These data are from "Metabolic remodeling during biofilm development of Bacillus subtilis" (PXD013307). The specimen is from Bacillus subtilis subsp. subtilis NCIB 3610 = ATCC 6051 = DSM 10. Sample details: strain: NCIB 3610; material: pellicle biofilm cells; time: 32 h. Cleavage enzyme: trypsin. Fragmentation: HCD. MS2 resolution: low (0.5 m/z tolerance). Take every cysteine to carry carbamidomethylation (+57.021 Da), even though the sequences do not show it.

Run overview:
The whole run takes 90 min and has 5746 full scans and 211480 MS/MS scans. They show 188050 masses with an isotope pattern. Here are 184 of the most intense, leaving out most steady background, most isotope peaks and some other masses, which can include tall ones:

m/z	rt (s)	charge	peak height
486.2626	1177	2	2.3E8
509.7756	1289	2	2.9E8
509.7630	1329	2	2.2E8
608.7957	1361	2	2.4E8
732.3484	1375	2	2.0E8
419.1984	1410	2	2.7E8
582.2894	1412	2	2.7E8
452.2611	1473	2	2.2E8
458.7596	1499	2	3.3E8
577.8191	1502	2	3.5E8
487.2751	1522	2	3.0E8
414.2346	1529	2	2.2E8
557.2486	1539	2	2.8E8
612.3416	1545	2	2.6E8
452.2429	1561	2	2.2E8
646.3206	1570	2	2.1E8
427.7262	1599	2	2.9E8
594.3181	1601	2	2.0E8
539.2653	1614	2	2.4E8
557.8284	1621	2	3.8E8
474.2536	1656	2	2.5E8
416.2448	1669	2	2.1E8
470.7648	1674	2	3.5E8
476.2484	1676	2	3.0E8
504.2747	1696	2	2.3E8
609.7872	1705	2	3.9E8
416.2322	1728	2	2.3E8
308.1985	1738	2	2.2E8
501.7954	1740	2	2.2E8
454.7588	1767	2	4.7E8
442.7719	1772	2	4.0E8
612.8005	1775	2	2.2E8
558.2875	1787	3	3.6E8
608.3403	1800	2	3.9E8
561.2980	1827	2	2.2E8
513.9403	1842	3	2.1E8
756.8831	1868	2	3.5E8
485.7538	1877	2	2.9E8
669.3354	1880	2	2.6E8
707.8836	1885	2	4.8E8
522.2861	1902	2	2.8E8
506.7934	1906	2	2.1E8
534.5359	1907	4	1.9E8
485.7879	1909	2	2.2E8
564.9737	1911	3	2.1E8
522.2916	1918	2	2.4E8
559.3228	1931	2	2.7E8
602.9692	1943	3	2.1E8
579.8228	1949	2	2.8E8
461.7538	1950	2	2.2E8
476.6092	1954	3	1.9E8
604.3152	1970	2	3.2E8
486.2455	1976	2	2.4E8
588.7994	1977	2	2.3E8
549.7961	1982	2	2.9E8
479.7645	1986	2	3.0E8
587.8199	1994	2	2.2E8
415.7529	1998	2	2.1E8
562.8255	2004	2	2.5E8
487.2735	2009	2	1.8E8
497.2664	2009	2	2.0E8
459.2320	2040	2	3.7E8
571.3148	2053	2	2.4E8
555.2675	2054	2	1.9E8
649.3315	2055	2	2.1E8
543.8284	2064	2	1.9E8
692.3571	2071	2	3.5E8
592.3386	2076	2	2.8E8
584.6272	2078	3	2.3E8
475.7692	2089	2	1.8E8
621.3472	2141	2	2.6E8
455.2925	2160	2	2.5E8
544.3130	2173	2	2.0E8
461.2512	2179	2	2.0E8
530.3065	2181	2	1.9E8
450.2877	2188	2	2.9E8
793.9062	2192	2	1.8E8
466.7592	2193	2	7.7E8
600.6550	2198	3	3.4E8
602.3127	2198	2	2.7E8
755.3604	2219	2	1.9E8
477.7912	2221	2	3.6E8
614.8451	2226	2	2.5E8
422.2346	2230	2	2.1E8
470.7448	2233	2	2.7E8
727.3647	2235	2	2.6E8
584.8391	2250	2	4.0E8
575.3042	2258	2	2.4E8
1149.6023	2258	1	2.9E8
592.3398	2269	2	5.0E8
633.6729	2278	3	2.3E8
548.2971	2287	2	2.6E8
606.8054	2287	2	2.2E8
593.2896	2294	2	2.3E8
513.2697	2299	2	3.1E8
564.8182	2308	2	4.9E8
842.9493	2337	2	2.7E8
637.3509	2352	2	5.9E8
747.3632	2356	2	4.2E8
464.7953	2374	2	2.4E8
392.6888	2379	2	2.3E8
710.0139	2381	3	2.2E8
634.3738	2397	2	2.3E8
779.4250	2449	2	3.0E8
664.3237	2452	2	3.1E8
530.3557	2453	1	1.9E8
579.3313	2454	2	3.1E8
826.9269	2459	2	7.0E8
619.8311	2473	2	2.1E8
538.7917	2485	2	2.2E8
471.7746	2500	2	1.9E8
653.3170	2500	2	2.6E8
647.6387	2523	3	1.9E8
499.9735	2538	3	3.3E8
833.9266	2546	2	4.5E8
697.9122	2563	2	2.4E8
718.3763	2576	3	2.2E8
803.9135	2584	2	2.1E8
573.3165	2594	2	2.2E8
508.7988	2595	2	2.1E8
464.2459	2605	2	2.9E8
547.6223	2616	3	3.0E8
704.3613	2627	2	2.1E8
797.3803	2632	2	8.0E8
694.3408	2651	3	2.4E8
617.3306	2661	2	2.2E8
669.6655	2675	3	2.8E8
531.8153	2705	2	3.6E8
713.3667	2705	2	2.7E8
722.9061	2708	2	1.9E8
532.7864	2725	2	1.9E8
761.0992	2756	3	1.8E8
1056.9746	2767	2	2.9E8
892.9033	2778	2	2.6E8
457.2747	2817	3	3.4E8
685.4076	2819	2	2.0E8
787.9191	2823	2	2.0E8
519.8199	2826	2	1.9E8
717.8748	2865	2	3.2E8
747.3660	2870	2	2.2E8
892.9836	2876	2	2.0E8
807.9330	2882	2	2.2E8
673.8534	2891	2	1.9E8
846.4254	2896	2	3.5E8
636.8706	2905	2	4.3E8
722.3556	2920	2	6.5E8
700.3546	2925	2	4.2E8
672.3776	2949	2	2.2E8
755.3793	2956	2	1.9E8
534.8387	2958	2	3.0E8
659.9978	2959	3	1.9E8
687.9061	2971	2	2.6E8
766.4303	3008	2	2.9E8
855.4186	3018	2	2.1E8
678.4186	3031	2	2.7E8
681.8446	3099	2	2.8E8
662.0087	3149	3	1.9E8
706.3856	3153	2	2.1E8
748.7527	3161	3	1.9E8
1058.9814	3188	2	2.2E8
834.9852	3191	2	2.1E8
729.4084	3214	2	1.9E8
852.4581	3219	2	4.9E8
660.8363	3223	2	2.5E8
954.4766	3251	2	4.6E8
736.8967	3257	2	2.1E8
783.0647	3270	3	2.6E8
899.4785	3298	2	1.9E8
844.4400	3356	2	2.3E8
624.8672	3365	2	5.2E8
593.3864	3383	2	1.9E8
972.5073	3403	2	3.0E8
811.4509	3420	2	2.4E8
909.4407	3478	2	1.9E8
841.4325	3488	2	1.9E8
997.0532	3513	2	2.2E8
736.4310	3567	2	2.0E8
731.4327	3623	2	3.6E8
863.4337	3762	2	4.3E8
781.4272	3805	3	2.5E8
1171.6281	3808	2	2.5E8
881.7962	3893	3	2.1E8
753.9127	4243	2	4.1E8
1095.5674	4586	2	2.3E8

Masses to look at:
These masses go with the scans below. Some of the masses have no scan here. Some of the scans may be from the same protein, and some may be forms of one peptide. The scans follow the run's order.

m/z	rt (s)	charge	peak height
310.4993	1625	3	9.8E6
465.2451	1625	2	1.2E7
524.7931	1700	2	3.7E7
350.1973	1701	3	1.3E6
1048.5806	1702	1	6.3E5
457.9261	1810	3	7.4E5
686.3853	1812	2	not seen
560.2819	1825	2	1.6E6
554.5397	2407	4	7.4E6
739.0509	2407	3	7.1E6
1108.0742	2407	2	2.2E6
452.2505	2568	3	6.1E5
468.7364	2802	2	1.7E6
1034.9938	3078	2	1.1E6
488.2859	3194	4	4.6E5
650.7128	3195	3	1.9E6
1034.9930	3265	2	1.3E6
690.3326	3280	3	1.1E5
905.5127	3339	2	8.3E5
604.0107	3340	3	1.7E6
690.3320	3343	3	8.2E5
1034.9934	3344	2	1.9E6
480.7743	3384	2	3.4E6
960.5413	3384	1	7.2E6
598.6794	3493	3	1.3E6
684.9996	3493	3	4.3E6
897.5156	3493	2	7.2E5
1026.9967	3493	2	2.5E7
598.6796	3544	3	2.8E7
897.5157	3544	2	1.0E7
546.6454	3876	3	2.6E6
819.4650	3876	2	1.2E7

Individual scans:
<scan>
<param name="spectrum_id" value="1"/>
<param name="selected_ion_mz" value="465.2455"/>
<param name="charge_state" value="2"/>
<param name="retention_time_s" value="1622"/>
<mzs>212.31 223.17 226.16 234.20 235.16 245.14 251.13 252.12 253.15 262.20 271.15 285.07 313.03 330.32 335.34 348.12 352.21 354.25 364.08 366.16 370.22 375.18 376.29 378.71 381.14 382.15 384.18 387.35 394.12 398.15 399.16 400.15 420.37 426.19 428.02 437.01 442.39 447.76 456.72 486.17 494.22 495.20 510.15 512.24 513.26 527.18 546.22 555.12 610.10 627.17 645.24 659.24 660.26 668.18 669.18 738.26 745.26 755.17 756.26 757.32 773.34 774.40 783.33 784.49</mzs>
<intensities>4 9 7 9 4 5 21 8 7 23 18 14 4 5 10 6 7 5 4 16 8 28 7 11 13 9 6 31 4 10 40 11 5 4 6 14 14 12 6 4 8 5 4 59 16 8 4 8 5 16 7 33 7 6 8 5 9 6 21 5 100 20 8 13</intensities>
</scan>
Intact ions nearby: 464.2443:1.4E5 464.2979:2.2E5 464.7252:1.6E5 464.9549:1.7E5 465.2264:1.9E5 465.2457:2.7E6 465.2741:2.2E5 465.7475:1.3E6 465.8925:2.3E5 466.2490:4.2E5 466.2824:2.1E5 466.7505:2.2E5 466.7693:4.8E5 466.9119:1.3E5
Identified fragments: 262.20 [y2 +DK], 375.18 [y3 +L], 512.24 [y4 +H], 659.24 [y5 +F], 773.34 [y6 +N], 387.35 [y6 2+], 271.15 [b3 +GVN], 555.12 [b5 +FH], 783.33 [b7 +LD], 245.14 [y2-NH3], 494.22 [y4-H2O], 376.29 [y3 isotope], 513.26 [y4 isotope], 660.26 [y5 isotope], 774.40 [y6 isotope]
Proposed sequence: GVNFHLDK
Probability: 99%
From: Oligopeptide transport ATP-binding protein OppD (oppD, P24136)

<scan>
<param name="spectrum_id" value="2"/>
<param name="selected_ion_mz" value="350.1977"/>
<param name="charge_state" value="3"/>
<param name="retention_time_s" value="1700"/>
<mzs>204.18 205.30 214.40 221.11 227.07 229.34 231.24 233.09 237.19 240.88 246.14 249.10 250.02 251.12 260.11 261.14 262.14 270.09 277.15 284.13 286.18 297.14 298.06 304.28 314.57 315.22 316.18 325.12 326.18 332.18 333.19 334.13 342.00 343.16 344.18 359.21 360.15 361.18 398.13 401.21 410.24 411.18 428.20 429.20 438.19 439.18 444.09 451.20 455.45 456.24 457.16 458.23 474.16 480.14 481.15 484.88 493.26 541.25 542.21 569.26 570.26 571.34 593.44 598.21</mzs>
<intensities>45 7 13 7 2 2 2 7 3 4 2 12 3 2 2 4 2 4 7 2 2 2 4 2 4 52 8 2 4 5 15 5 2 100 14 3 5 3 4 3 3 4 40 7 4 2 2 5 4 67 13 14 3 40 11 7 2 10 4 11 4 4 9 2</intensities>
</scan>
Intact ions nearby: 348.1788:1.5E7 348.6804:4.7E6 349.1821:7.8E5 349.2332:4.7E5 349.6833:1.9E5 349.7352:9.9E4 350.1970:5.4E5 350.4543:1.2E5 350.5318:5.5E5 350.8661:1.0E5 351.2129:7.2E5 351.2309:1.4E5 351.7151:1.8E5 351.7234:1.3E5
Identified fragments: 204.18 [y2 +GK], 333.19 [y3 +E], 480.14 [y4 +F], 593.44 [y5 +L], 343.16 [b3 +RGE], 456.24 [b4 +I], 569.26 [b5 +L], 315.22 [a3], 457.16 [b4 isotope], 481.15 [y4 isotope], 570.26 [b5 isotope]
Proposed sequence: RGEILFEGK
Probability: 99%
From: Oligopeptide transport ATP-binding protein OppD (oppD, P24136)

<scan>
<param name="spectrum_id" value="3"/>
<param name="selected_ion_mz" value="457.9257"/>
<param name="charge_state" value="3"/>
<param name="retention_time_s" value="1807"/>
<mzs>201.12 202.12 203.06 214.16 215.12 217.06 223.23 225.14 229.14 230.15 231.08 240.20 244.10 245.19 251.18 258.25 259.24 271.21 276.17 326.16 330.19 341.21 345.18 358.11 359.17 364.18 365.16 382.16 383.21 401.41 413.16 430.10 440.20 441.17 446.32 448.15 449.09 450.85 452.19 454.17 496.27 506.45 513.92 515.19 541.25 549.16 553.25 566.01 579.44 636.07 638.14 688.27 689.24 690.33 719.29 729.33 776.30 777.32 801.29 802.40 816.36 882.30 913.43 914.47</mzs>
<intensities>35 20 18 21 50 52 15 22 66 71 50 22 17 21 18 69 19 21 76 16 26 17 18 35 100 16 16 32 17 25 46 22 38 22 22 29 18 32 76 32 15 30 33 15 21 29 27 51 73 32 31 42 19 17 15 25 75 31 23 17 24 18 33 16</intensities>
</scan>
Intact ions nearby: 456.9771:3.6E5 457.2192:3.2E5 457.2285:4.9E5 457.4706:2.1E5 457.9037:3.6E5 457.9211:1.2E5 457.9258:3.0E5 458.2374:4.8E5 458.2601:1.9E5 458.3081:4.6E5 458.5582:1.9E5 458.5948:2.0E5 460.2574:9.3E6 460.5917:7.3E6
Identified fragments: 276.17 [y2 +EK], 413.16 [y3 +H], 541.25 [y4 +K], 271.21 [y4 2+], 688.27 [y5 +F], 345.18 [y5 2+], 230.15 [y5 3+], 801.29 [y6 +L], 401.41 [y6 2+], 450.85 [y7 2+ +V], 515.19 [y8 2+ +E], 566.01 [y9 2+ +T], 549.16 [b9 2+], 225.14 [b2-NH3], 326.16 [b3-NH3], 214.16 [a2], 452.19 [parent-H2O 3+], 689.24 [y5 isotope]
Proposed sequence: QITEVLFKHEK
Probability: 99%
From: Oligopeptide transport ATP-binding protein OppD (oppD, P24136)

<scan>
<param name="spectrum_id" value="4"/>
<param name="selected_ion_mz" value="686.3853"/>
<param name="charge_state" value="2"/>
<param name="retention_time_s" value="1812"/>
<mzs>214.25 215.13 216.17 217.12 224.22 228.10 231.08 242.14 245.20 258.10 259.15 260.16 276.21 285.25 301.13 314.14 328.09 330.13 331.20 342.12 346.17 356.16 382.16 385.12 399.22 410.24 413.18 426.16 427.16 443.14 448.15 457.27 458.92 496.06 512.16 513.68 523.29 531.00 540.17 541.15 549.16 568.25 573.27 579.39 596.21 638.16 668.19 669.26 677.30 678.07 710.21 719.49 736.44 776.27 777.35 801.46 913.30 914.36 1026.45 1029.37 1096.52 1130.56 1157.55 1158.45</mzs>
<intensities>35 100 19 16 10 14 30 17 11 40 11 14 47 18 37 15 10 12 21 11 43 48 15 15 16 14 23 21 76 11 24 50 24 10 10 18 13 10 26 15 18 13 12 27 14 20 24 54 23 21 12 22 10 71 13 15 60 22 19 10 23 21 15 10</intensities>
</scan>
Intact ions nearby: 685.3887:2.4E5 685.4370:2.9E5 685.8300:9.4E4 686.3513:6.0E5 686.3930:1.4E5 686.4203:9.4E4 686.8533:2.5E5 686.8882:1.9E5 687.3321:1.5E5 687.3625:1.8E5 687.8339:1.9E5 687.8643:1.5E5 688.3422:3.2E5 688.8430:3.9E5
Same neutral mass as scan 3, in a different charge state and at about the same time. The peaks in common include scan 3's y2, y3 and y6.
Identified fragments: 276.21 [y2 +EK], 413.18 [y3 +H], 801.46 [y6 +LFK], 1029.37 [y8 +EV], 1130.56 [y9 +T], 242.14 [b2 +QI], 1096.52 [b9], 523.29 [y4-H2O], 224.22 [b2-H2O], 214.25 [a2], 677.30 [parent-H2O 2+]
Proposed sequence: QITEVLFKHEK
Probability: 95%
From: Oligopeptide transport ATP-binding protein OppD (oppD, P24136)

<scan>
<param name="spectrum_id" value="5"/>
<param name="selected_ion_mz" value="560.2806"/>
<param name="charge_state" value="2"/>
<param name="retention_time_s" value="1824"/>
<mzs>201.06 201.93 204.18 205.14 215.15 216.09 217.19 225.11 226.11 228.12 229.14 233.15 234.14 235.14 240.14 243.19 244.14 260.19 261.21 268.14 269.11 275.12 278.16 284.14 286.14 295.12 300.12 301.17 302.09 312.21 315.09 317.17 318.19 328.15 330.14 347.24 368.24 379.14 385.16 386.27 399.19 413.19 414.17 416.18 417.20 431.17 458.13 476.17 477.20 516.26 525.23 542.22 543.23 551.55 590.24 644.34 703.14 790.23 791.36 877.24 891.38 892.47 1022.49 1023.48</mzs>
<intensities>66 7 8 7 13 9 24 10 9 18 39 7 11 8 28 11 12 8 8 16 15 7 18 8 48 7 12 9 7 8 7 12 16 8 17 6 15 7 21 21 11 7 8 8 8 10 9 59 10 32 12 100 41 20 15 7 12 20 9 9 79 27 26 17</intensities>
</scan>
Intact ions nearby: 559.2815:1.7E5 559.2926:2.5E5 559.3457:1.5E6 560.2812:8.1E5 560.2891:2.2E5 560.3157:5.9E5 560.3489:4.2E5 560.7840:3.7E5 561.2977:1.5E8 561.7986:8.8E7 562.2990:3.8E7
Identified fragments: 278.16 [y2 +MK], 379.14 [y3 +T], 476.17 [y4 +P], 590.24 [y5 +N], 790.23 [y7 +SL], 891.38 [y8 +T], 1022.49 [y9 +M], 229.14 [b2 +PM], 330.14 [b3 +T], 644.34 [b6 +SLN], 260.19 [y2-H2O], 399.19 [b4-H2O], 201.06 [a2], 477.20 [y4 isotope], 791.36 [y7 isotope], 892.47 [y8 isotope], 1023.48 [y9 isotope]
Proposed sequence: PMTSLNPTMK
Probability: 99%
From: Oligopeptide transport ATP-binding protein OppD (oppD, P24136)

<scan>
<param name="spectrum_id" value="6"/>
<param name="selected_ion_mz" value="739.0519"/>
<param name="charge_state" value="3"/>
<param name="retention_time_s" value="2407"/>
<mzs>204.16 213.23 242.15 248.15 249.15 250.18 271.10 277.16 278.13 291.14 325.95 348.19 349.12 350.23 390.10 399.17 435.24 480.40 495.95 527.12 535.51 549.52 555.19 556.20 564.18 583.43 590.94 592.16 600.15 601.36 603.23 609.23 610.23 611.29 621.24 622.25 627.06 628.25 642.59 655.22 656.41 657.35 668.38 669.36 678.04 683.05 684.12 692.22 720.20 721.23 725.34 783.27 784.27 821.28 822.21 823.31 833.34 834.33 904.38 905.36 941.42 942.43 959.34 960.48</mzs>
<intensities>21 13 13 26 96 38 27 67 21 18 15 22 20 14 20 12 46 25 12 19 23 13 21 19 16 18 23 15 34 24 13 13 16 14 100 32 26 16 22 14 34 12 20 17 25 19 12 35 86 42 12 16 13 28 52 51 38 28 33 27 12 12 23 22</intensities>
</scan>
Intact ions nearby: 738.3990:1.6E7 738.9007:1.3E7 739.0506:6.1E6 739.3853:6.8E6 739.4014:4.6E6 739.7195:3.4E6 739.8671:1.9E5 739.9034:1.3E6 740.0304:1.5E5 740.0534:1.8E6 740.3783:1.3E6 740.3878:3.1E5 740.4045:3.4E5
Compared with scan 1, the neutral mass is about 1285.66 Da heavier. Recurring here: scan 1's b3, b5 and b7.
Identified fragments: 204.16 [y2 +GK], 291.14 [y3 +S], 348.19 [y4 +G], 435.24 [y5 +S], 564.18 [y6 +E], 621.24 [y7 +G], 720.20 [y8 +V], 833.34 [y9 +I], 904.38 [y10 +A], 271.10 [b3 +GVN], 555.19 [b5 +FH], 668.38 [b6 +L], 783.27 [b7 +D], 656.41 [b12 2+], 692.22 [b13 2+ +A], 603.23 [y7-H2O], 600.15 [y18 3+ or b11 2+], 622.25 [y7 isotope], 721.23 [y8 isotope]
Proposed sequence: GVNFHLDKGETLAIVGESGSGK
Probability: 99%
From: Oligopeptide transport ATP-binding protein OppD (oppD, P24136)

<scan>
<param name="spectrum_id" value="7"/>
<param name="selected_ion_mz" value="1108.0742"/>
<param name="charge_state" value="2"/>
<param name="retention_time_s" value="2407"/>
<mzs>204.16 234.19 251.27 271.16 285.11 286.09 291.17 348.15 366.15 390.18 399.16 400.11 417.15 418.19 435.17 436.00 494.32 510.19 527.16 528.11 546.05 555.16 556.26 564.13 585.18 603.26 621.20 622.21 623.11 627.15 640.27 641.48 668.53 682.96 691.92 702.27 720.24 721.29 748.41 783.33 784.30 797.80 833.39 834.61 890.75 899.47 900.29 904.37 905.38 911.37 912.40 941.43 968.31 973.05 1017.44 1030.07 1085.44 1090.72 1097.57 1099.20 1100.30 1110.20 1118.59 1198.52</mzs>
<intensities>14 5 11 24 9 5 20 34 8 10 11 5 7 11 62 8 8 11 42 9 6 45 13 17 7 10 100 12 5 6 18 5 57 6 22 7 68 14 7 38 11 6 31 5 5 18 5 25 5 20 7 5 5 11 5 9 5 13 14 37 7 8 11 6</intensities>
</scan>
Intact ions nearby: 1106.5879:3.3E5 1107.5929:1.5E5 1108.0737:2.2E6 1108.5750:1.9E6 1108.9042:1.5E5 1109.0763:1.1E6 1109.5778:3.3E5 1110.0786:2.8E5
The same neutral mass as scan 6, in a different charge state and at about the same time. Recurring here: scan 6's y3, y4, y5, y6, y7, y8, y9 and y10.
Identified fragments: 204.16 [y2 +GK], 291.17 [y3 +S], 348.15 [y4 +G], 435.17 [y5 +S], 564.13 [y6 +E], 621.20 [y7 +G], 720.24 [y8 +V], 833.39 [y9 +I], 904.37 [y10 +A], 1017.44 [y11 +L], 1118.59 [y12 +T], 899.47 [y18 2+], 973.05 [y19 2+ +F], 1030.07 [y20 2+ +N], 271.16 [b3 +GVN], 418.19 [b4 +F], 555.16 [b5 +H], 668.53 [b6 +L], 783.33 [b7 +D], 911.37 [b8 +K], 968.31 [b9 +G], 1097.57 [b10 +E], 1198.52 [b11 +T], 691.92 [b13 2+ +LA], 417.15 [y5-H2O], 603.26 [y7-H2O], 702.27 [y8-H2O], 390.18 [a4], 527.16 [a5], 640.27 [a6], 1099.20 [parent-H2O 2+], 436.00 [y5 isotope], 556.26 [b5 isotope], 622.21 [y7 isotope], 721.29 [y8 isotope], 784.30 [b7 isotope], 905.38 [y10 isotope], 912.40 [b8 isotope]
Proposed sequence: GVNFHLDKGETLAIVGESGSGK
Probability: 99%
From: Oligopeptide transport ATP-binding protein OppD (oppD, P24136)

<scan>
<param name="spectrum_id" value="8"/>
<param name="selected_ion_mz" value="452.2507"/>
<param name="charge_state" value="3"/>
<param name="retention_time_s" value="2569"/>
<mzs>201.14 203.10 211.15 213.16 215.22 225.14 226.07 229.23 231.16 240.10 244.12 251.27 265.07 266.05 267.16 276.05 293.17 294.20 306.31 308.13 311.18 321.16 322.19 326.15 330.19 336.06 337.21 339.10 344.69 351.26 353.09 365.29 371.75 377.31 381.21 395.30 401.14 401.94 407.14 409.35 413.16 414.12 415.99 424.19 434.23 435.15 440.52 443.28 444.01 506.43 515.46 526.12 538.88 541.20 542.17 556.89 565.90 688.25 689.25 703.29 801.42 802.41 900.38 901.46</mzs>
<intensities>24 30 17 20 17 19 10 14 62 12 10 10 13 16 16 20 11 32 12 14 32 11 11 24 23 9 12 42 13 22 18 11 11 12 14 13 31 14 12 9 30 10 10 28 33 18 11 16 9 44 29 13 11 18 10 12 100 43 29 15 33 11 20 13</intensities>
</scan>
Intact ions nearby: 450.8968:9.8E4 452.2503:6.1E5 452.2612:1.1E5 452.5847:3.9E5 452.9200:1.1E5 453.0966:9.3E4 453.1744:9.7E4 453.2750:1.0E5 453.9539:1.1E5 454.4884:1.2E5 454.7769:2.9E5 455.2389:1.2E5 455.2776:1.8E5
Compared with scan 3, this peptide measures about 17.03 Da lighter. Recurring here: scan 3's y3, y4, y5, y5 2+, y6, y6 2+, y8 2+ and y9 2+.
Identified fragments: 276.05 [y2 +EK], 413.16 [y3 +H], 541.20 [y4 +K], 688.25 [y5 +F], 344.69 [y5 2+], 801.42 [y6 +L], 401.14 [y6 2+], 900.38 [y7 +V], 515.46 [y8 2+ +E], 565.90 [y9 2+ +T], 225.14 [b2 +[Gln->pyro-Glu]-QI], 326.15 [b3 +T], 308.13 [b3-H2O], 414.12 [y3 isotope], 802.41 [y6 isotope], 901.46 [y7 isotope]
Proposed sequence: [Gln->pyro-Glu]-QITEVLFKHEK
Probability: 99%
From: Oligopeptide transport ATP-binding protein OppD (oppD, P24136)

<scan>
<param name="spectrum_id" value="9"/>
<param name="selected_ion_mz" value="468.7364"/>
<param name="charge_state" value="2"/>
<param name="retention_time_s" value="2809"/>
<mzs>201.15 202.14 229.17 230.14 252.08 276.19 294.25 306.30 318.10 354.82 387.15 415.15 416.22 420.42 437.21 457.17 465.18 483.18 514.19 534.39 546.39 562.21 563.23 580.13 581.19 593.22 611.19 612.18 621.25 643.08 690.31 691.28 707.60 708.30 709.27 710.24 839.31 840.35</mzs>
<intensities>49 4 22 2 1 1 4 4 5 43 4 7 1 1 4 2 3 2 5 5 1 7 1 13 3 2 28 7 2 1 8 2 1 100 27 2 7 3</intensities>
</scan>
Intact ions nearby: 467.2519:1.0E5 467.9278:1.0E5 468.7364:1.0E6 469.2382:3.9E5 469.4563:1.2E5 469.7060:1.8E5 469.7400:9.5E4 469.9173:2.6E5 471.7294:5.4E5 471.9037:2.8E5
Identified fragments: 294.25 [y2 +FK], 514.19 [y4 +GY], 611.19 [y5 +P], 306.30 [y5 2+], 708.30 [y6 +P], 354.82 [y6 2+], 839.31 [y7 +M], 229.17 [b2 +PM], 593.22 [y5-H2O], 690.31 [y6-H2O], 201.15 [a2], 612.18 [y5 isotope], 709.27 [y6 isotope], 840.35 [y7 isotope]
Proposed sequence: PMPPGYFK
Probability: 99%
From: Oligopeptide transport ATP-binding protein OppD (oppD, P24136)

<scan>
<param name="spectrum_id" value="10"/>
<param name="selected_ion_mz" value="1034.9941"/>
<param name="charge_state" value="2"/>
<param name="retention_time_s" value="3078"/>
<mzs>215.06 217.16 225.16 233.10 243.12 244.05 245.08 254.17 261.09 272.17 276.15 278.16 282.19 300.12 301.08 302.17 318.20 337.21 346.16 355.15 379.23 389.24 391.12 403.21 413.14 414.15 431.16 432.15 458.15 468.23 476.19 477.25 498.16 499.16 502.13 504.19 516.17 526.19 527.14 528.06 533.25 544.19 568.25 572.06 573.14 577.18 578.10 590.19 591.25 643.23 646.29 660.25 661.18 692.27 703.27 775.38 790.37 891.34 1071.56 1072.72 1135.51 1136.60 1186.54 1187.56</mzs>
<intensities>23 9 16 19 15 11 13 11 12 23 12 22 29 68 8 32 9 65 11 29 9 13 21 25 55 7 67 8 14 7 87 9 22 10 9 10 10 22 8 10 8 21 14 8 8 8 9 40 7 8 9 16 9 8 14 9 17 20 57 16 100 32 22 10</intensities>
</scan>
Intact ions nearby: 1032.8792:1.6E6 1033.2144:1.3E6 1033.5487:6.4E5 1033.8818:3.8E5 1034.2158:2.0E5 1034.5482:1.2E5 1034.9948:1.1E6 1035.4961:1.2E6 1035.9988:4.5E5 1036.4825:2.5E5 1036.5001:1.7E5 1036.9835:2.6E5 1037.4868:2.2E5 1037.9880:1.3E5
Compared with scan 5, the neutral mass is about 949.43 Da heavier. Recurring here: that scan's y2, y3, y4, y5, y7 and y8.
Identified fragments: 278.16 [y2 +MK], 379.23 [y3 +T], 476.19 [y4 +P], 590.19 [y5 +N], 703.27 [y6 +L], 790.37 [y7 +S], 891.34 [y8 +T], 1135.51 [y10 +PM[Oxidation]], 568.25 [y10 2+], 243.12 [b2 +EI], 300.12 [b3 +G], 431.16 [b4 +M], 544.19 [b5 +I], 261.09 [y2-NH3], 573.14 [y5-NH3], 225.16 [b2-H2O], 282.19 [b3-H2O], 413.14 [b4-H2O], 526.19 [b5-H2O], 215.06 [a2], 272.17 [a3], 403.21 [a4], 516.17 [a5], 432.15 [b4 isotope], 477.25 [y4 isotope], 527.14 [b5-H2O isotope], 591.25 [y5 isotope], 1136.60 [y10 isotope]
Proposed sequence: EIGMIFQDPM[Oxidation]TSLNPTMK
Probability: 99%
From: Oligopeptide transport ATP-binding protein OppD (oppD, P24136)

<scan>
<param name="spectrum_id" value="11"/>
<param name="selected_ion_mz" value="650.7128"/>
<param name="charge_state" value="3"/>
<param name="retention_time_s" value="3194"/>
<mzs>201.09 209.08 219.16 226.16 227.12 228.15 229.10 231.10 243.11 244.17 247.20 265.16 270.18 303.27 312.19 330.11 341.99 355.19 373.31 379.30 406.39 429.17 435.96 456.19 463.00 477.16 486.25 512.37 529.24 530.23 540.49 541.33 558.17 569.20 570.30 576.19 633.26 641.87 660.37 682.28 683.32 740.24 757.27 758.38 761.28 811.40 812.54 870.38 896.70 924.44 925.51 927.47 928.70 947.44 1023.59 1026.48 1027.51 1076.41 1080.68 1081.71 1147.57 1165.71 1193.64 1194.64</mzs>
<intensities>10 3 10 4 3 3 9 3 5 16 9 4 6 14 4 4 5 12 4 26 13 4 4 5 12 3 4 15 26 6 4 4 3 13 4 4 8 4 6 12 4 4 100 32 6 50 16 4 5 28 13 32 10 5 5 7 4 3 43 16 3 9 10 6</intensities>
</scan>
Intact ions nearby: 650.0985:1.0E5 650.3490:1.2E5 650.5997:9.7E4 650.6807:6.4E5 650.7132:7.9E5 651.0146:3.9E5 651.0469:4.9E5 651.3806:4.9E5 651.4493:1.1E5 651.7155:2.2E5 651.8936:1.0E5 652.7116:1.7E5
Identified fragments: 303.27 [y2 +KR], 529.24 [y4 +PE], 265.16 [y4 2+], 660.37 [y5 +M], 757.27 [y6 +P], 379.30 [y6 2+], 870.38 [y7 +I], 927.47 [y8 +G], 1026.48 [y9 +V], 228.15 [b2 +RA], 456.19 [b4 +VE], 229.10 [b4 2+], 569.20 [b5 +L], 682.28 [b6 +L], 811.40 [b7 +E], 406.39 [b7 2+], 924.44 [b8 +L], 463.00 [b8 2+], 1023.59 [b9 +V], 512.37 [b9 2+], 1080.68 [b10 +G], 1193.64 [b11 +I], 530.23 [y4 isotope], 683.32 [b6 isotope], 758.38 [y6 isotope], 925.51 [b8 isotope], 1027.51 [y9 isotope], 1081.71 [b10 isotope], 1194.64 [b11 isotope]
Proposed sequence: RAVELLELVGIPMPEKR
Probability: 99%
From: Oligopeptide transport ATP-binding protein OppD (oppD, P24136)

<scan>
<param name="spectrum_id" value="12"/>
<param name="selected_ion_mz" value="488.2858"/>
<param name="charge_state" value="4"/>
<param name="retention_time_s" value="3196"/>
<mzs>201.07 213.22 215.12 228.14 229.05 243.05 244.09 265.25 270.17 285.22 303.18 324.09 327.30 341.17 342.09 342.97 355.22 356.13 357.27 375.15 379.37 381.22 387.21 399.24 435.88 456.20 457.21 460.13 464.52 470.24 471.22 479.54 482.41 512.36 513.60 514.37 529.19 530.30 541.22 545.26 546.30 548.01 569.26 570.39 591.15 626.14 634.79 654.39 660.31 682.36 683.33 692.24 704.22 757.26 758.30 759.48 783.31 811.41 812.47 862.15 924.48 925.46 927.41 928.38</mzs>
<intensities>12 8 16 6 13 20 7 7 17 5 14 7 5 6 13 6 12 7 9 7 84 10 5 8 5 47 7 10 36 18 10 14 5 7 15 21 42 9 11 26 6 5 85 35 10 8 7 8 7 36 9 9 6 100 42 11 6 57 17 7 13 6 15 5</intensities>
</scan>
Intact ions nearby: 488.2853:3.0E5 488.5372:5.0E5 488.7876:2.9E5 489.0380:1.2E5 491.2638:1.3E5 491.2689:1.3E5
Same neutral mass as scan 11, in a different charge state and at about the same time. Recurring here: scan 11's b8, y2, y4, y4 2+, y5, y6, y6 2+ and y8.
Identified fragments: 303.18 [y2 +KR], 529.19 [y4 +PE], 265.25 [y4 2+], 660.31 [y5 +M], 757.26 [y6 +P], 379.37 [y6 2+], 435.88 [y7 2+ +I], 927.41 [y8 +G], 464.52 [y8 2+], 513.60 [y9 2+ +V], 634.79 [y11 2+ +EL], 862.15 [y15 2+], 228.14 [b2 +RA], 327.30 [b3 +V], 456.20 [b4 +E], 229.05 [b4 2+], 569.26 [b5 +L], 682.36 [b6 +L], 811.41 [b7 +E], 924.48 [b8 +L], 654.39 [a6], 541.22 [b10 2+ or a5], 457.21 [b4 isotope], 530.30 [y4 isotope], 683.33 [b6 isotope], 758.30 [y6 isotope], 925.46 [b8 isotope], 928.38 [y8 isotope]
Proposed sequence: RAVELLELVGIPMPEKR
Probability: 99%
From: Oligopeptide transport ATP-binding protein OppD (oppD, P24136)

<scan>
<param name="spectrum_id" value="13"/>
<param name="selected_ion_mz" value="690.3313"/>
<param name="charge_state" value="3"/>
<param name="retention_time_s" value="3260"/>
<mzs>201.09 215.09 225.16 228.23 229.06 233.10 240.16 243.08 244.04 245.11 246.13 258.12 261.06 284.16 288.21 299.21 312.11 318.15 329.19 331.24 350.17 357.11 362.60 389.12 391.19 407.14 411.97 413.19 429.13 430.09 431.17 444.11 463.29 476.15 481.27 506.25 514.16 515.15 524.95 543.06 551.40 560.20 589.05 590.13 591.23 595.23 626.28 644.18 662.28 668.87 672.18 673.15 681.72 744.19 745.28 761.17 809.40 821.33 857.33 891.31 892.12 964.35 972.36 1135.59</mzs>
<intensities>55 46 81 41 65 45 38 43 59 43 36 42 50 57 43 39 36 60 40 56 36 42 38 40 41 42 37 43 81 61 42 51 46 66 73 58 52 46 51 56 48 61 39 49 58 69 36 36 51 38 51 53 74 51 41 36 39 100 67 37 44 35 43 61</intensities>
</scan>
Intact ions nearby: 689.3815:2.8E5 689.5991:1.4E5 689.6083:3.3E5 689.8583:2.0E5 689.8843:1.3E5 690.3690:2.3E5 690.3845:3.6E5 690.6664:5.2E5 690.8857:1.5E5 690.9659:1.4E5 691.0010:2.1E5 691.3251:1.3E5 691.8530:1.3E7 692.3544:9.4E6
Identified fragments: 476.15 [y4], 891.31 [y8], 1135.59 [y10 +PM[Oxidation]], 626.28 [y11 2+ +D], 243.08 [b2 +EI], 215.09 [a2], 590.13 [y5 or b10 2+]
Proposed sequence: EIGMIFQDPM[Oxidation]TSLNPTMK
Probability: 45%
Also possible: EIGM[Oxidation]IFQDPMTSLNPTMK (prob. 45%)
From: Oligopeptide transport ATP-binding protein OppD (oppD, P24136)

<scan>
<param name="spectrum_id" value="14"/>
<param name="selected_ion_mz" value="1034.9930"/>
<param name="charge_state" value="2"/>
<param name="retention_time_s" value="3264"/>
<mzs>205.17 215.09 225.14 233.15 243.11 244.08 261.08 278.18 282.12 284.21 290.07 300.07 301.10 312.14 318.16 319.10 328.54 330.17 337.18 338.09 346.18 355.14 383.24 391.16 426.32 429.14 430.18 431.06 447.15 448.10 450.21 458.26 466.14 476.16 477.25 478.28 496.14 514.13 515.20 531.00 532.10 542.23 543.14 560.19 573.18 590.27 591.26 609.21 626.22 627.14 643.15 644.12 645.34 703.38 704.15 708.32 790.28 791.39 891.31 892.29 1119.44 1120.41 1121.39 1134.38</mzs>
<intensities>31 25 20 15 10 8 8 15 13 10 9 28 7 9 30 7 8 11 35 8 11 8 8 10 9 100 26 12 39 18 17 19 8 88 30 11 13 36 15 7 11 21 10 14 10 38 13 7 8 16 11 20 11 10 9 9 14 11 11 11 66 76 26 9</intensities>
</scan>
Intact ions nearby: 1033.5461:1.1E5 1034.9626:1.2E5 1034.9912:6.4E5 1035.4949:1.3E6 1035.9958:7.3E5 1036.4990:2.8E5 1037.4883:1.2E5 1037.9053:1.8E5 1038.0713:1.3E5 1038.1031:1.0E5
The same precursor as scan 10, but 3 min later. A modification may sit on another residue here, which would move the fragments between the two sites. Recurring here: scan 10's b2, b3, y2, y4, y5, y6, y7 and y8.
Identified fragments: 278.18 [y2 +MK], 476.16 [y4 +PT], 590.27 [y5 +N], 703.38 [y6 +L], 790.28 [y7 +S], 891.31 [y8 +T], 1119.44 [y10 +PM], 243.11 [b2 +EI], 300.07 [b3 +G], 447.15 [b4 +M[Oxidation]], 560.19 [b5 +I], 261.08 [y2-NH3], 573.18 [y5-NH3], 225.14 [b2-H2O], 282.12 [b3-H2O], 429.14 [b4-H2O], 542.23 [b5-H2O], 215.09 [a2], 430.18 [b4-H2O isotope], 477.25 [y4 isotope], 543.14 [b5-H2O isotope], 591.26 [y5 isotope]
Proposed sequence: EIGM[Oxidation]IFQDPMTSLNPTMK
Probability: 99%
From: Oligopeptide transport ATP-binding protein OppD (oppD, P24136)

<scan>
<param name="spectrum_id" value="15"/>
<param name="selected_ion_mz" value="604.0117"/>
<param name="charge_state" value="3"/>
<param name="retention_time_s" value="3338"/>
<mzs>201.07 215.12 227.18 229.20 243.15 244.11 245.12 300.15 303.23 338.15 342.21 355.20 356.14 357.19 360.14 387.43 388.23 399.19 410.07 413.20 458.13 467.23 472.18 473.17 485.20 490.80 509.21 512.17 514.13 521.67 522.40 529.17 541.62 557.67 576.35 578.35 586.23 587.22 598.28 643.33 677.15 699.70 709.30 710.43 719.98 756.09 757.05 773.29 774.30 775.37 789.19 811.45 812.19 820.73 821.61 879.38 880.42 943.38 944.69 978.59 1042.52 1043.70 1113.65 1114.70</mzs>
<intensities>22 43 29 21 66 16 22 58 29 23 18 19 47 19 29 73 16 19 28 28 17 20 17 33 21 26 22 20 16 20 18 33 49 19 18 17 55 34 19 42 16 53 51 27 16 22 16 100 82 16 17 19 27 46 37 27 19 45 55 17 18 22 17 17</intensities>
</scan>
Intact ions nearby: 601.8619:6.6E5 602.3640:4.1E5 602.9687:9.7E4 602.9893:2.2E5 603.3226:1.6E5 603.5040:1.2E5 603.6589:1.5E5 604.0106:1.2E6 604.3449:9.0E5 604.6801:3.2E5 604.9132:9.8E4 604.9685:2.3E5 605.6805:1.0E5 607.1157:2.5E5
Identified fragments: 303.23 [y2 +KR], 529.17 [y4 +PE], 773.29 [y6 +PM[Oxidation]], 387.43 [y6 2+], 943.38 [y8 +GI], 472.18 [y8 2+], 1042.52 [y9 +V], 521.67 [y9 2+], 578.35 [y10 2+ +L], 643.33 [y11 2+ +E], 699.70 [y12 2+ +L], 756.09 [y13 2+ +L], 820.73 [y14 2+ +E], 300.15 [b3 +AVE], 413.20 [b4 +L], 512.17 [y4-NH3], 598.28 [parent-H2O 3+]
Proposed sequence: AVELLELVGIPM[Oxidation]PEKR
Probability: 99%
From: Oligopeptide transport ATP-binding protein OppD (oppD, P24136)

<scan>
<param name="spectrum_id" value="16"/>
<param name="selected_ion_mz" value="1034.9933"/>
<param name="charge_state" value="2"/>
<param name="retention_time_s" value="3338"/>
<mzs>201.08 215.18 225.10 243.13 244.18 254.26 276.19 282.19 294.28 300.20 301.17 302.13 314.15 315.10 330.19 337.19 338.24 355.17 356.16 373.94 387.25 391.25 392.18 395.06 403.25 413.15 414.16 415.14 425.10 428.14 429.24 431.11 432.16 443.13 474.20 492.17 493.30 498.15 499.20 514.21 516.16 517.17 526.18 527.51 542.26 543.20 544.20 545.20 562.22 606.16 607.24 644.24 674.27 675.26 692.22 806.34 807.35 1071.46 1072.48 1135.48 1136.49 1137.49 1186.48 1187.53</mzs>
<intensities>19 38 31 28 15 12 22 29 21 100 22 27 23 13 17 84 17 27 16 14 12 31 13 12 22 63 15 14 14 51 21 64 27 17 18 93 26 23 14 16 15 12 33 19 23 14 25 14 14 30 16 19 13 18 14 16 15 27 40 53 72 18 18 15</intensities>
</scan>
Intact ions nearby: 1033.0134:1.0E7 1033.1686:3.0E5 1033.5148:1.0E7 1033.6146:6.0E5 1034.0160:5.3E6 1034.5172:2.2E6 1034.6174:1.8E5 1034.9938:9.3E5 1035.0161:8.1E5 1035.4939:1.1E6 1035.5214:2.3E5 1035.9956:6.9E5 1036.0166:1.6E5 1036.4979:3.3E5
Same precursor as scan 10, but 4 min later. A modification may sit on another residue here, which would move the fragments between the two sites. Shared peaks include scan 10's b2, b3, b4, b5 and y10.
Identified fragments: 395.06 [y3 +TM[Oxidation]K], 492.17 [y4 +P], 606.16 [y5 +N], 806.34 [y7 +SL], 1135.48 [y10 +PMT], 243.13 [b2 +EI], 300.20 [b3 +G], 431.11 [b4 +M], 544.20 [b5 +I], 474.20 [y4-H2O], 225.10 [b2-H2O], 413.15 [b4-H2O], 526.18 [b5-H2O], 215.18 [a2], 516.16 [a5], 414.16 [b4-H2O isotope], 493.30 [y4 isotope], 607.24 [y5 isotope]
Proposed sequence: EIGMIFQDPMTSLNPTM[Oxidation]K
Probability: 99%
From: Oligopeptide transport ATP-binding protein OppD (oppD, P24136)

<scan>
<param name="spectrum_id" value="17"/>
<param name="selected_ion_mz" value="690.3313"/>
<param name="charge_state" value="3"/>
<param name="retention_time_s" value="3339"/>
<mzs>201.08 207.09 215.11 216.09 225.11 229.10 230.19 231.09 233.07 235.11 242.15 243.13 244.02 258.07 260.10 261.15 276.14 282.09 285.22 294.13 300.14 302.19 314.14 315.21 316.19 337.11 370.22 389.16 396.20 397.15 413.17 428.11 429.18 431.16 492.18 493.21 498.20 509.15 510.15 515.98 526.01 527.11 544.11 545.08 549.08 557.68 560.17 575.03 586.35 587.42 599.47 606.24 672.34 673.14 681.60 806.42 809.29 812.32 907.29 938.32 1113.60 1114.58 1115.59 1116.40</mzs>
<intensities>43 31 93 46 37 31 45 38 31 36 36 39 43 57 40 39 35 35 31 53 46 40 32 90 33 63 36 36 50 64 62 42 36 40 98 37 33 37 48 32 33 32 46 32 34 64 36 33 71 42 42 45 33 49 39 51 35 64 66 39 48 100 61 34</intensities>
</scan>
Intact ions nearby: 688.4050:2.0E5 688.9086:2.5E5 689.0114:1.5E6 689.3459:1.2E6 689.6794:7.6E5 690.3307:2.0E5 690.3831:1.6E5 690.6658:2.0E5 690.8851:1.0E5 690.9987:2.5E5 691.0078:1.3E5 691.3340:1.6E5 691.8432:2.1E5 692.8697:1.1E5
The same neutral mass as scan 16, at another charge and at about the same time. Recurring here: scan 16's b2, b3, b4, y4, y5 and y7.
Identified fragments: 294.13 [y2 +M[Oxidation]K], 492.18 [y4 +PT], 606.24 [y5 +N], 806.42 [y7 +SL], 907.29 [y8 +T], 243.13 [b2 +EI], 300.14 [b3 +G], 431.16 [b4 +M], 276.14 [y2-H2O], 215.11 [a2], 493.21 [y4 isotope]
Proposed sequence: EIGMIFQDPMTSLNPTM[Oxidation]K
Probability: 99%
From: Oligopeptide transport ATP-binding protein OppD (oppD, P24136)

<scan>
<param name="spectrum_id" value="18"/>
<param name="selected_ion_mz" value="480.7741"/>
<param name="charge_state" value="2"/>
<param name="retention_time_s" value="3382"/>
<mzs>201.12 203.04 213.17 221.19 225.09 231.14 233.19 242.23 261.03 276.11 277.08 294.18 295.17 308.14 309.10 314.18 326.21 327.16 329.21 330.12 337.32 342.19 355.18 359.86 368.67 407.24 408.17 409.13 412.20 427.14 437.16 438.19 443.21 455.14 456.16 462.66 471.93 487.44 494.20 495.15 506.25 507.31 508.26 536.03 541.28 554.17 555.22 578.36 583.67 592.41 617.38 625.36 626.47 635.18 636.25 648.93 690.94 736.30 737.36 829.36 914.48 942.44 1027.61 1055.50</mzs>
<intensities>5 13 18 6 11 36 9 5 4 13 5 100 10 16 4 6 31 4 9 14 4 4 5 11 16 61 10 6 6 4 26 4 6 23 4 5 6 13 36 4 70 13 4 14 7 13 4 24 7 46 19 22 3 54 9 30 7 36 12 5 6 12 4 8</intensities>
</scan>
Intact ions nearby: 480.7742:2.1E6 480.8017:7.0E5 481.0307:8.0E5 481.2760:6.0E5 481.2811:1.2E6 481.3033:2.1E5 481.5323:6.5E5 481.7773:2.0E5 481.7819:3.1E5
Against scan 8, this peptide measures about 394.20 Da lighter. The peaks in common include scan 8's b2 and b3. Moved by the same mass, divided by the ion's charge: that scan's y5 to 294.18 (y2 here), y6 to 407.24 (y3 here), y7 to 506.25 (y4 here), y9 2+ to 368.67 (y6 2+ here).
Identified fragments: 294.18 [y2 +FK], 407.24 [y3 +L], 506.25 [y4 +V], 635.18 [y5 +E], 736.30 [y6 +T], 368.67 [y6 2+], 225.09 [b2 +[Gln->pyro-Glu]-QI], 326.21 [b3 +T], 455.14 [b4 +E], 554.17 [b5 +V], 276.11 [y2-H2O], 617.38 [y5-H2O], 308.14 [b3-H2O], 437.16 [b4-H2O], 427.14 [a4], 408.17 [y3 isotope], 456.16 [b4 isotope], 507.31 [y4 isotope], 555.22 [b5 isotope], 636.25 [y5 isotope], 737.36 [y6 isotope]
Proposed sequence: [Gln->pyro-Glu]-QITEVLFK
Probability: 99%
From: Oligopeptide transport ATP-binding protein OppD (oppD, P24136)

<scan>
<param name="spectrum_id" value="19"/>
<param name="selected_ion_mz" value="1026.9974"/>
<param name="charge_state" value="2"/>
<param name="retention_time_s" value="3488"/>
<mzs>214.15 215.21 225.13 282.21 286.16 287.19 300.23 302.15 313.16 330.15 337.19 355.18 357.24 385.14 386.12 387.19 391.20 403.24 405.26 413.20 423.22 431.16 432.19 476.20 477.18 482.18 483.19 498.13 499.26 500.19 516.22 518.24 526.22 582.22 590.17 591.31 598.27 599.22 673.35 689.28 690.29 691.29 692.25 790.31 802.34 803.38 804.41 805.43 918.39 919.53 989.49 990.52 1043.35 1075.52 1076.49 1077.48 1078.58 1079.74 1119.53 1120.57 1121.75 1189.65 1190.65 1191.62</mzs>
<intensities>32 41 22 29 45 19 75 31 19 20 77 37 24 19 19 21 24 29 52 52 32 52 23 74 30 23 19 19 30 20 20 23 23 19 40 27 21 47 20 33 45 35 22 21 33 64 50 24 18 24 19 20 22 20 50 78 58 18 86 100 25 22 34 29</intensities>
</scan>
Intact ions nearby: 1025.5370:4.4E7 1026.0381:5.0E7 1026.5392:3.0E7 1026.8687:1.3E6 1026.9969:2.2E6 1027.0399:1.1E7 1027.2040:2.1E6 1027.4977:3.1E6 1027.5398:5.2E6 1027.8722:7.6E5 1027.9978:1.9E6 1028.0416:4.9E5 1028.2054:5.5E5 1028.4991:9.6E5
Compared with scan 14, the neutral mass is about 15.99 Da lighter. Shared peaks include scan 14's b3, y4, y5, y7 and y10. Shifted by that mass: that scan's b4 to 431.16.
Identified fragments: 476.20 [y4], 590.17 [y5 +N], 790.31 [y7 +SL], 1119.53 [y10 +PMT], 300.23 [b3 +EIG], 431.16 [b4 +M], 225.13 [b2-H2O], 413.20 [b4-H2O], 526.22 [b5-H2O], 673.35 [b6-H2O], 802.34 [b7-NH3], 215.21 [a2], 403.24 [a4], 516.22 [a5], 477.18 [y4 isotope]
Proposed sequence: EIGMIFQDPMTSLNPTMK
Probability: 90%
From: Oligopeptide transport ATP-binding protein OppD (oppD, P24136)

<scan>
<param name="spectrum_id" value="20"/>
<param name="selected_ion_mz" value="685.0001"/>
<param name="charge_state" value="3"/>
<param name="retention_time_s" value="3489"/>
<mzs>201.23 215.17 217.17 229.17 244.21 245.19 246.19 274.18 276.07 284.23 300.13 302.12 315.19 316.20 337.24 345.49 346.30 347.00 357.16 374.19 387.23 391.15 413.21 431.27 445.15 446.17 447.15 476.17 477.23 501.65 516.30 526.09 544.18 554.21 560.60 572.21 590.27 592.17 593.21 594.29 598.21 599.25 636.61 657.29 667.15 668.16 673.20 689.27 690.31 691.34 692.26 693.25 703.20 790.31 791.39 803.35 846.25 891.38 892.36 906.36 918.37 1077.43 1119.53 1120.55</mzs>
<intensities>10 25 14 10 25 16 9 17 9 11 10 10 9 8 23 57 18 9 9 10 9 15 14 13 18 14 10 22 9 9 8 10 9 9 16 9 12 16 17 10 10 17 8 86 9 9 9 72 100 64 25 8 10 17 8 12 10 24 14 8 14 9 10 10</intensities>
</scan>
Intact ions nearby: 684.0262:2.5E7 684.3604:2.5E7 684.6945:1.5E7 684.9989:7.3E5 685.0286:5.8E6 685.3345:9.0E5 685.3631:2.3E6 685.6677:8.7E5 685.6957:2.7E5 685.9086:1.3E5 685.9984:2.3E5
Same neutral mass as scan 19, in a different charge state and at about the same time. Recurring here: scan 19's b3, b4, y4, y5, y7 and y10.
Identified fragments: 476.17 [y4], 590.27 [y5 +N], 703.20 [y6 +L], 790.31 [y7 +S], 891.38 [y8 +T], 1119.53 [y10 +PM], 560.60 [y10 2+], 300.13 [b3 +EIG], 431.27 [b4 +M], 544.18 [b5 +I], 572.21 [y5-H2O], 413.21 [b4-H2O], 215.17 [a2], 516.30 [b9 2+ or a5], 906.36 [y16 2+ or a8], 477.23 [y4 isotope], 791.39 [y7 isotope], 892.36 [y8 isotope]
Proposed sequence: EIGMIFQDPMTSLNPTMK
Probability: 99%
From: Oligopeptide transport ATP-binding protein OppD (oppD, P24136)

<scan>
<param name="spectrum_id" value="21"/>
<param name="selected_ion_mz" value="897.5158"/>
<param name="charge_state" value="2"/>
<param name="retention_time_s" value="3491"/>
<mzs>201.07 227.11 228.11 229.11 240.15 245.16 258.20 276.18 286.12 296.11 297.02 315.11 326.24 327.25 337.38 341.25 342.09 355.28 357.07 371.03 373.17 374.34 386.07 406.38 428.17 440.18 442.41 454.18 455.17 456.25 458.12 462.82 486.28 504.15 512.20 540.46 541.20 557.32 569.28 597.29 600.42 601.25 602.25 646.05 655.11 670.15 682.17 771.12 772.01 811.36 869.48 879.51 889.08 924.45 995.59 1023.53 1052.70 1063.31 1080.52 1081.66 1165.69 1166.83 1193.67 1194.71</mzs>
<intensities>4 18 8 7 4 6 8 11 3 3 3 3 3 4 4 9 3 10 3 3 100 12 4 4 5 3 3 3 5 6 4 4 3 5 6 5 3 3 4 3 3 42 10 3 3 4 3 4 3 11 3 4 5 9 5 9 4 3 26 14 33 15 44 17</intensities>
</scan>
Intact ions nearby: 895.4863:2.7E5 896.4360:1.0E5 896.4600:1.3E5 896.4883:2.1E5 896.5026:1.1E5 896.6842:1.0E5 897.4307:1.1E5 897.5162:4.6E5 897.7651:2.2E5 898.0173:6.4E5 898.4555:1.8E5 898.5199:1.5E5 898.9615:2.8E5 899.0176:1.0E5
Relative to scan 12, the neutral mass is about 156.10 Da lighter. Shared peaks include that scan's b2, b3, b4, b5, b7 and b8. Moved by the same mass: scan 12's y4 to 373.17 (y3 here), y5 to 504.15 (y4 here), y6 to 601.25 (y5 here).
Identified fragments: 276.18 [y2 +EK], 373.17 [y3 +P], 504.15 [y4 +M], 601.25 [y5 +P], 228.11 [b2 +RA], 327.25 [b3 +V], 456.25 [b4 +E], 569.28 [b5 +L], 811.36 [b7 +LE], 924.45 [b8 +L], 1023.53 [b9 +V], 1080.52 [b10 +G], 1193.67 [b11 +I], 486.28 [y4-H2O], 428.17 [a4], 541.20 [a5], 995.59 [a9], 1165.69 [a11], 374.34 [y3 isotope], 602.25 [y5 isotope], 1081.66 [b10 isotope], 1194.71 [b11 isotope]
Proposed sequence: RAVELLELVGIPMPEK
Probability: 99%
From: Oligopeptide transport ATP-binding protein OppD (oppD, P24136)

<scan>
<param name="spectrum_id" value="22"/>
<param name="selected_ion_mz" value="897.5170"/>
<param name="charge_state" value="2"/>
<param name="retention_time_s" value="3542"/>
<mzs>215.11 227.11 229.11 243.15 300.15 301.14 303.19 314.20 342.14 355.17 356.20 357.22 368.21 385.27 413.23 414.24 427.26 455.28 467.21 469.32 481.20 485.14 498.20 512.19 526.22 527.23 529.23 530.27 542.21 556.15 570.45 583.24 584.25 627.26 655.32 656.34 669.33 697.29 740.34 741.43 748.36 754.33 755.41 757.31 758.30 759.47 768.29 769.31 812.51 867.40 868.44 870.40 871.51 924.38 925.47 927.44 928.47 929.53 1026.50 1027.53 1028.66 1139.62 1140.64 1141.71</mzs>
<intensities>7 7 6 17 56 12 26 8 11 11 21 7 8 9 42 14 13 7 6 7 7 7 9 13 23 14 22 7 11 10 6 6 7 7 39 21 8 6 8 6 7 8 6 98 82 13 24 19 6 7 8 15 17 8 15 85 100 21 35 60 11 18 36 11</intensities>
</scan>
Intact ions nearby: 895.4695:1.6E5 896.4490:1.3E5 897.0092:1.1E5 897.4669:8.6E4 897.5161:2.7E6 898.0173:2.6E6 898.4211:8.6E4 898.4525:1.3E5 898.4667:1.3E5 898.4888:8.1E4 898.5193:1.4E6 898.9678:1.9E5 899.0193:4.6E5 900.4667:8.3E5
Relative to scan 15, the neutral mass is about 15.99 Da lighter. The peaks in common include that scan's b3, b4, y2 and y4. Shifted by that mass, divided by the ion's charge: that scan's y6 to 757.31, y8 to 927.44, y9 to 1026.50, y10 2+ to 570.45, y14 2+ to 812.51.
Identified fragments: 303.19 [y2 +KR], 529.23 [y4 +PE], 757.31 [y6 +PM], 870.40 [y7 +I], 927.44 [y8 +G], 1026.50 [y9 +V], 1139.62 [y10 +L], 570.45 [y10 2+], 812.51 [y14 2+], 300.15 [b3 +AVE], 413.23 [b4 +L], 526.22 [b5 +L], 655.32 [b6 +E], 768.29 [b7 +L], 867.40 [b8 +V], 924.38 [b9 +G], 512.19 [y4-NH3], 455.28 [y8-H2O 2+], 385.27 [a4], 498.20 [a5], 627.26 [a6], 414.24 [b4 isotope], 530.27 [y4 isotope], 656.34 [b6 isotope]
Proposed sequence: AVELLELVGIPMPEKR
Probability: 99%
From: Oligopeptide transport ATP-binding protein OppD (oppD, P24136)

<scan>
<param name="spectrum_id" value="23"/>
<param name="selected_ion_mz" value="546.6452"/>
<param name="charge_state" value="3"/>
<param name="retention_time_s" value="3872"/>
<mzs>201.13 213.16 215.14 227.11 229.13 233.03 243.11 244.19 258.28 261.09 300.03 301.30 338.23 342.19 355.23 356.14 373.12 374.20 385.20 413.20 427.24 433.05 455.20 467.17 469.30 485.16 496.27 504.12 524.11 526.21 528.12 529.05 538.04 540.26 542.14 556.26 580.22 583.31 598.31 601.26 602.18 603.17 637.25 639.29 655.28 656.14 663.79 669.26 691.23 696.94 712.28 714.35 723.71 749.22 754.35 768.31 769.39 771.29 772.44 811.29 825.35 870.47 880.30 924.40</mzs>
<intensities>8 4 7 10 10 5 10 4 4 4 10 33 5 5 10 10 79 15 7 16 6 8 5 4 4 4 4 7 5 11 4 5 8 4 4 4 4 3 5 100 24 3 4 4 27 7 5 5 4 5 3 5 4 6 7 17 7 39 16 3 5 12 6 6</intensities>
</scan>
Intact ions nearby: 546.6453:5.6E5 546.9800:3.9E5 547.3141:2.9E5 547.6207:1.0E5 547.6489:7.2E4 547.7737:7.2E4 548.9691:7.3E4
Relative to scan 21, the neutral mass is about 156.10 Da lighter. The peaks in common include scan 21's y3, y4 and y5. Shifted by that mass: scan 21's b4 to 300.03 (b3 here), b5 to 413.20 (b4 here), b7 to 655.28 (b6 here), b8 to 768.31 (b7 here), b10 to 924.40 (b9 here).
Identified fragments: 373.12 [y3 +PEK], 504.12 [y4 +M], 601.26 [y5 +P], 301.30 [y5 2+], 714.35 [y6 +I], 771.29 [y7 +G], 870.47 [y8 +V], 300.03 [b3 +AVE], 413.20 [b4 +L], 526.21 [b5 +L], 655.28 [b6 +E], 768.31 [b7 +L], 924.40 [b9 +VG], 356.14 [y3-NH3], 637.25 [b6-H2O], 374.20 [y3 isotope], 602.18 [y5 isotope], 656.14 [b6 isotope], 769.39 [b7 isotope], 772.44 [y7 isotope]
Proposed sequence: AVELLELVGIPMPEK
Probability: 99%
From: Oligopeptide transport ATP-binding protein OppD (oppD, P24136)

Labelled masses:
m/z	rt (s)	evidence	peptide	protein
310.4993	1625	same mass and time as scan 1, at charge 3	GVNFHLDK	oppD
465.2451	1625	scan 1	GVNFHLDK	oppD
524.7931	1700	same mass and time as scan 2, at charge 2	RGEILFEGK	oppD
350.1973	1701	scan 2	RGEILFEGK	oppD
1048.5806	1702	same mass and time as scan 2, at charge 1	RGEILFEGK	oppD
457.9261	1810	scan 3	QITEVLFKHEK	oppD
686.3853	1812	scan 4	QITEVLFKHEK	oppD
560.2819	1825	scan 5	PMTSLNPTMK	oppD
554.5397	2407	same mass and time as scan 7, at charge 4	GVNFHLDKGETLAIVGESGSGK	oppD
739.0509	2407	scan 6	GVNFHLDKGETLAIVGESGSGK	oppD
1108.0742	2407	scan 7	GVNFHLDKGETLAIVGESGSGK	oppD
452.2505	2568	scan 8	[Gln->pyro-Glu]-QITEVLFKHEK	oppD
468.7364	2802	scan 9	PMPPGYFK	oppD
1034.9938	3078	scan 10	EIGMIFQDPM[Oxidation]TSLNPTMK	oppD
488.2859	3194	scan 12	RAVELLELVGIPMPEKR	oppD
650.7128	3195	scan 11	RAVELLELVGIPMPEKR	oppD
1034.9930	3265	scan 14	EIGM[Oxidation]IFQDPMTSLNPTMK	oppD
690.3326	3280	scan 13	EIGMIFQDPM[Oxidation]TSLNPTMK (site uncertain)	oppD
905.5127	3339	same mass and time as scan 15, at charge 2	AVELLELVGIPM[Oxidation]PEKR	oppD
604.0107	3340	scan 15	AVELLELVGIPM[Oxidation]PEKR	oppD
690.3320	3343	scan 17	EIGMIFQDPMTSLNPTM[Oxidation]K	oppD
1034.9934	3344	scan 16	EIGMIFQDPMTSLNPTM[Oxidation]K	oppD
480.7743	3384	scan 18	[Gln->pyro-Glu]-QITEVLFK	oppD
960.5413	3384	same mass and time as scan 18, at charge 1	[Gln->pyro-Glu]-QITEVLFK	oppD
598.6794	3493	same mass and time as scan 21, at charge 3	RAVELLELVGIPMPEK	oppD
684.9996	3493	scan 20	EIGMIFQDPMTSLNPTMK	oppD
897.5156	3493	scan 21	RAVELLELVGIPMPEK	oppD
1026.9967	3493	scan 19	EIGMIFQDPMTSLNPTMK	oppD
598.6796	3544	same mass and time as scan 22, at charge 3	AVELLELVGIPMPEKR	oppD
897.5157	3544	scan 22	AVELLELVGIPMPEKR	oppD
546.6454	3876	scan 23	AVELLELVGIPMPEK	oppD
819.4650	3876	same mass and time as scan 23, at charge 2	AVELLELVGIPMPEK	oppD

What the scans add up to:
- Scans 1, 2, 3, 4, 5, 6, 7, 8, 9, 10, 11, 12, 13, 14, 15, 16, 17, 18, 19, 20, 21, 22 and 23: 12 peptides of Oligopeptide transport ATP-binding protein OppD (oppD, P24136). These scans cover residues 29-50, 62-78, 95-112, 116-126 and 135-151 of its 358 residues.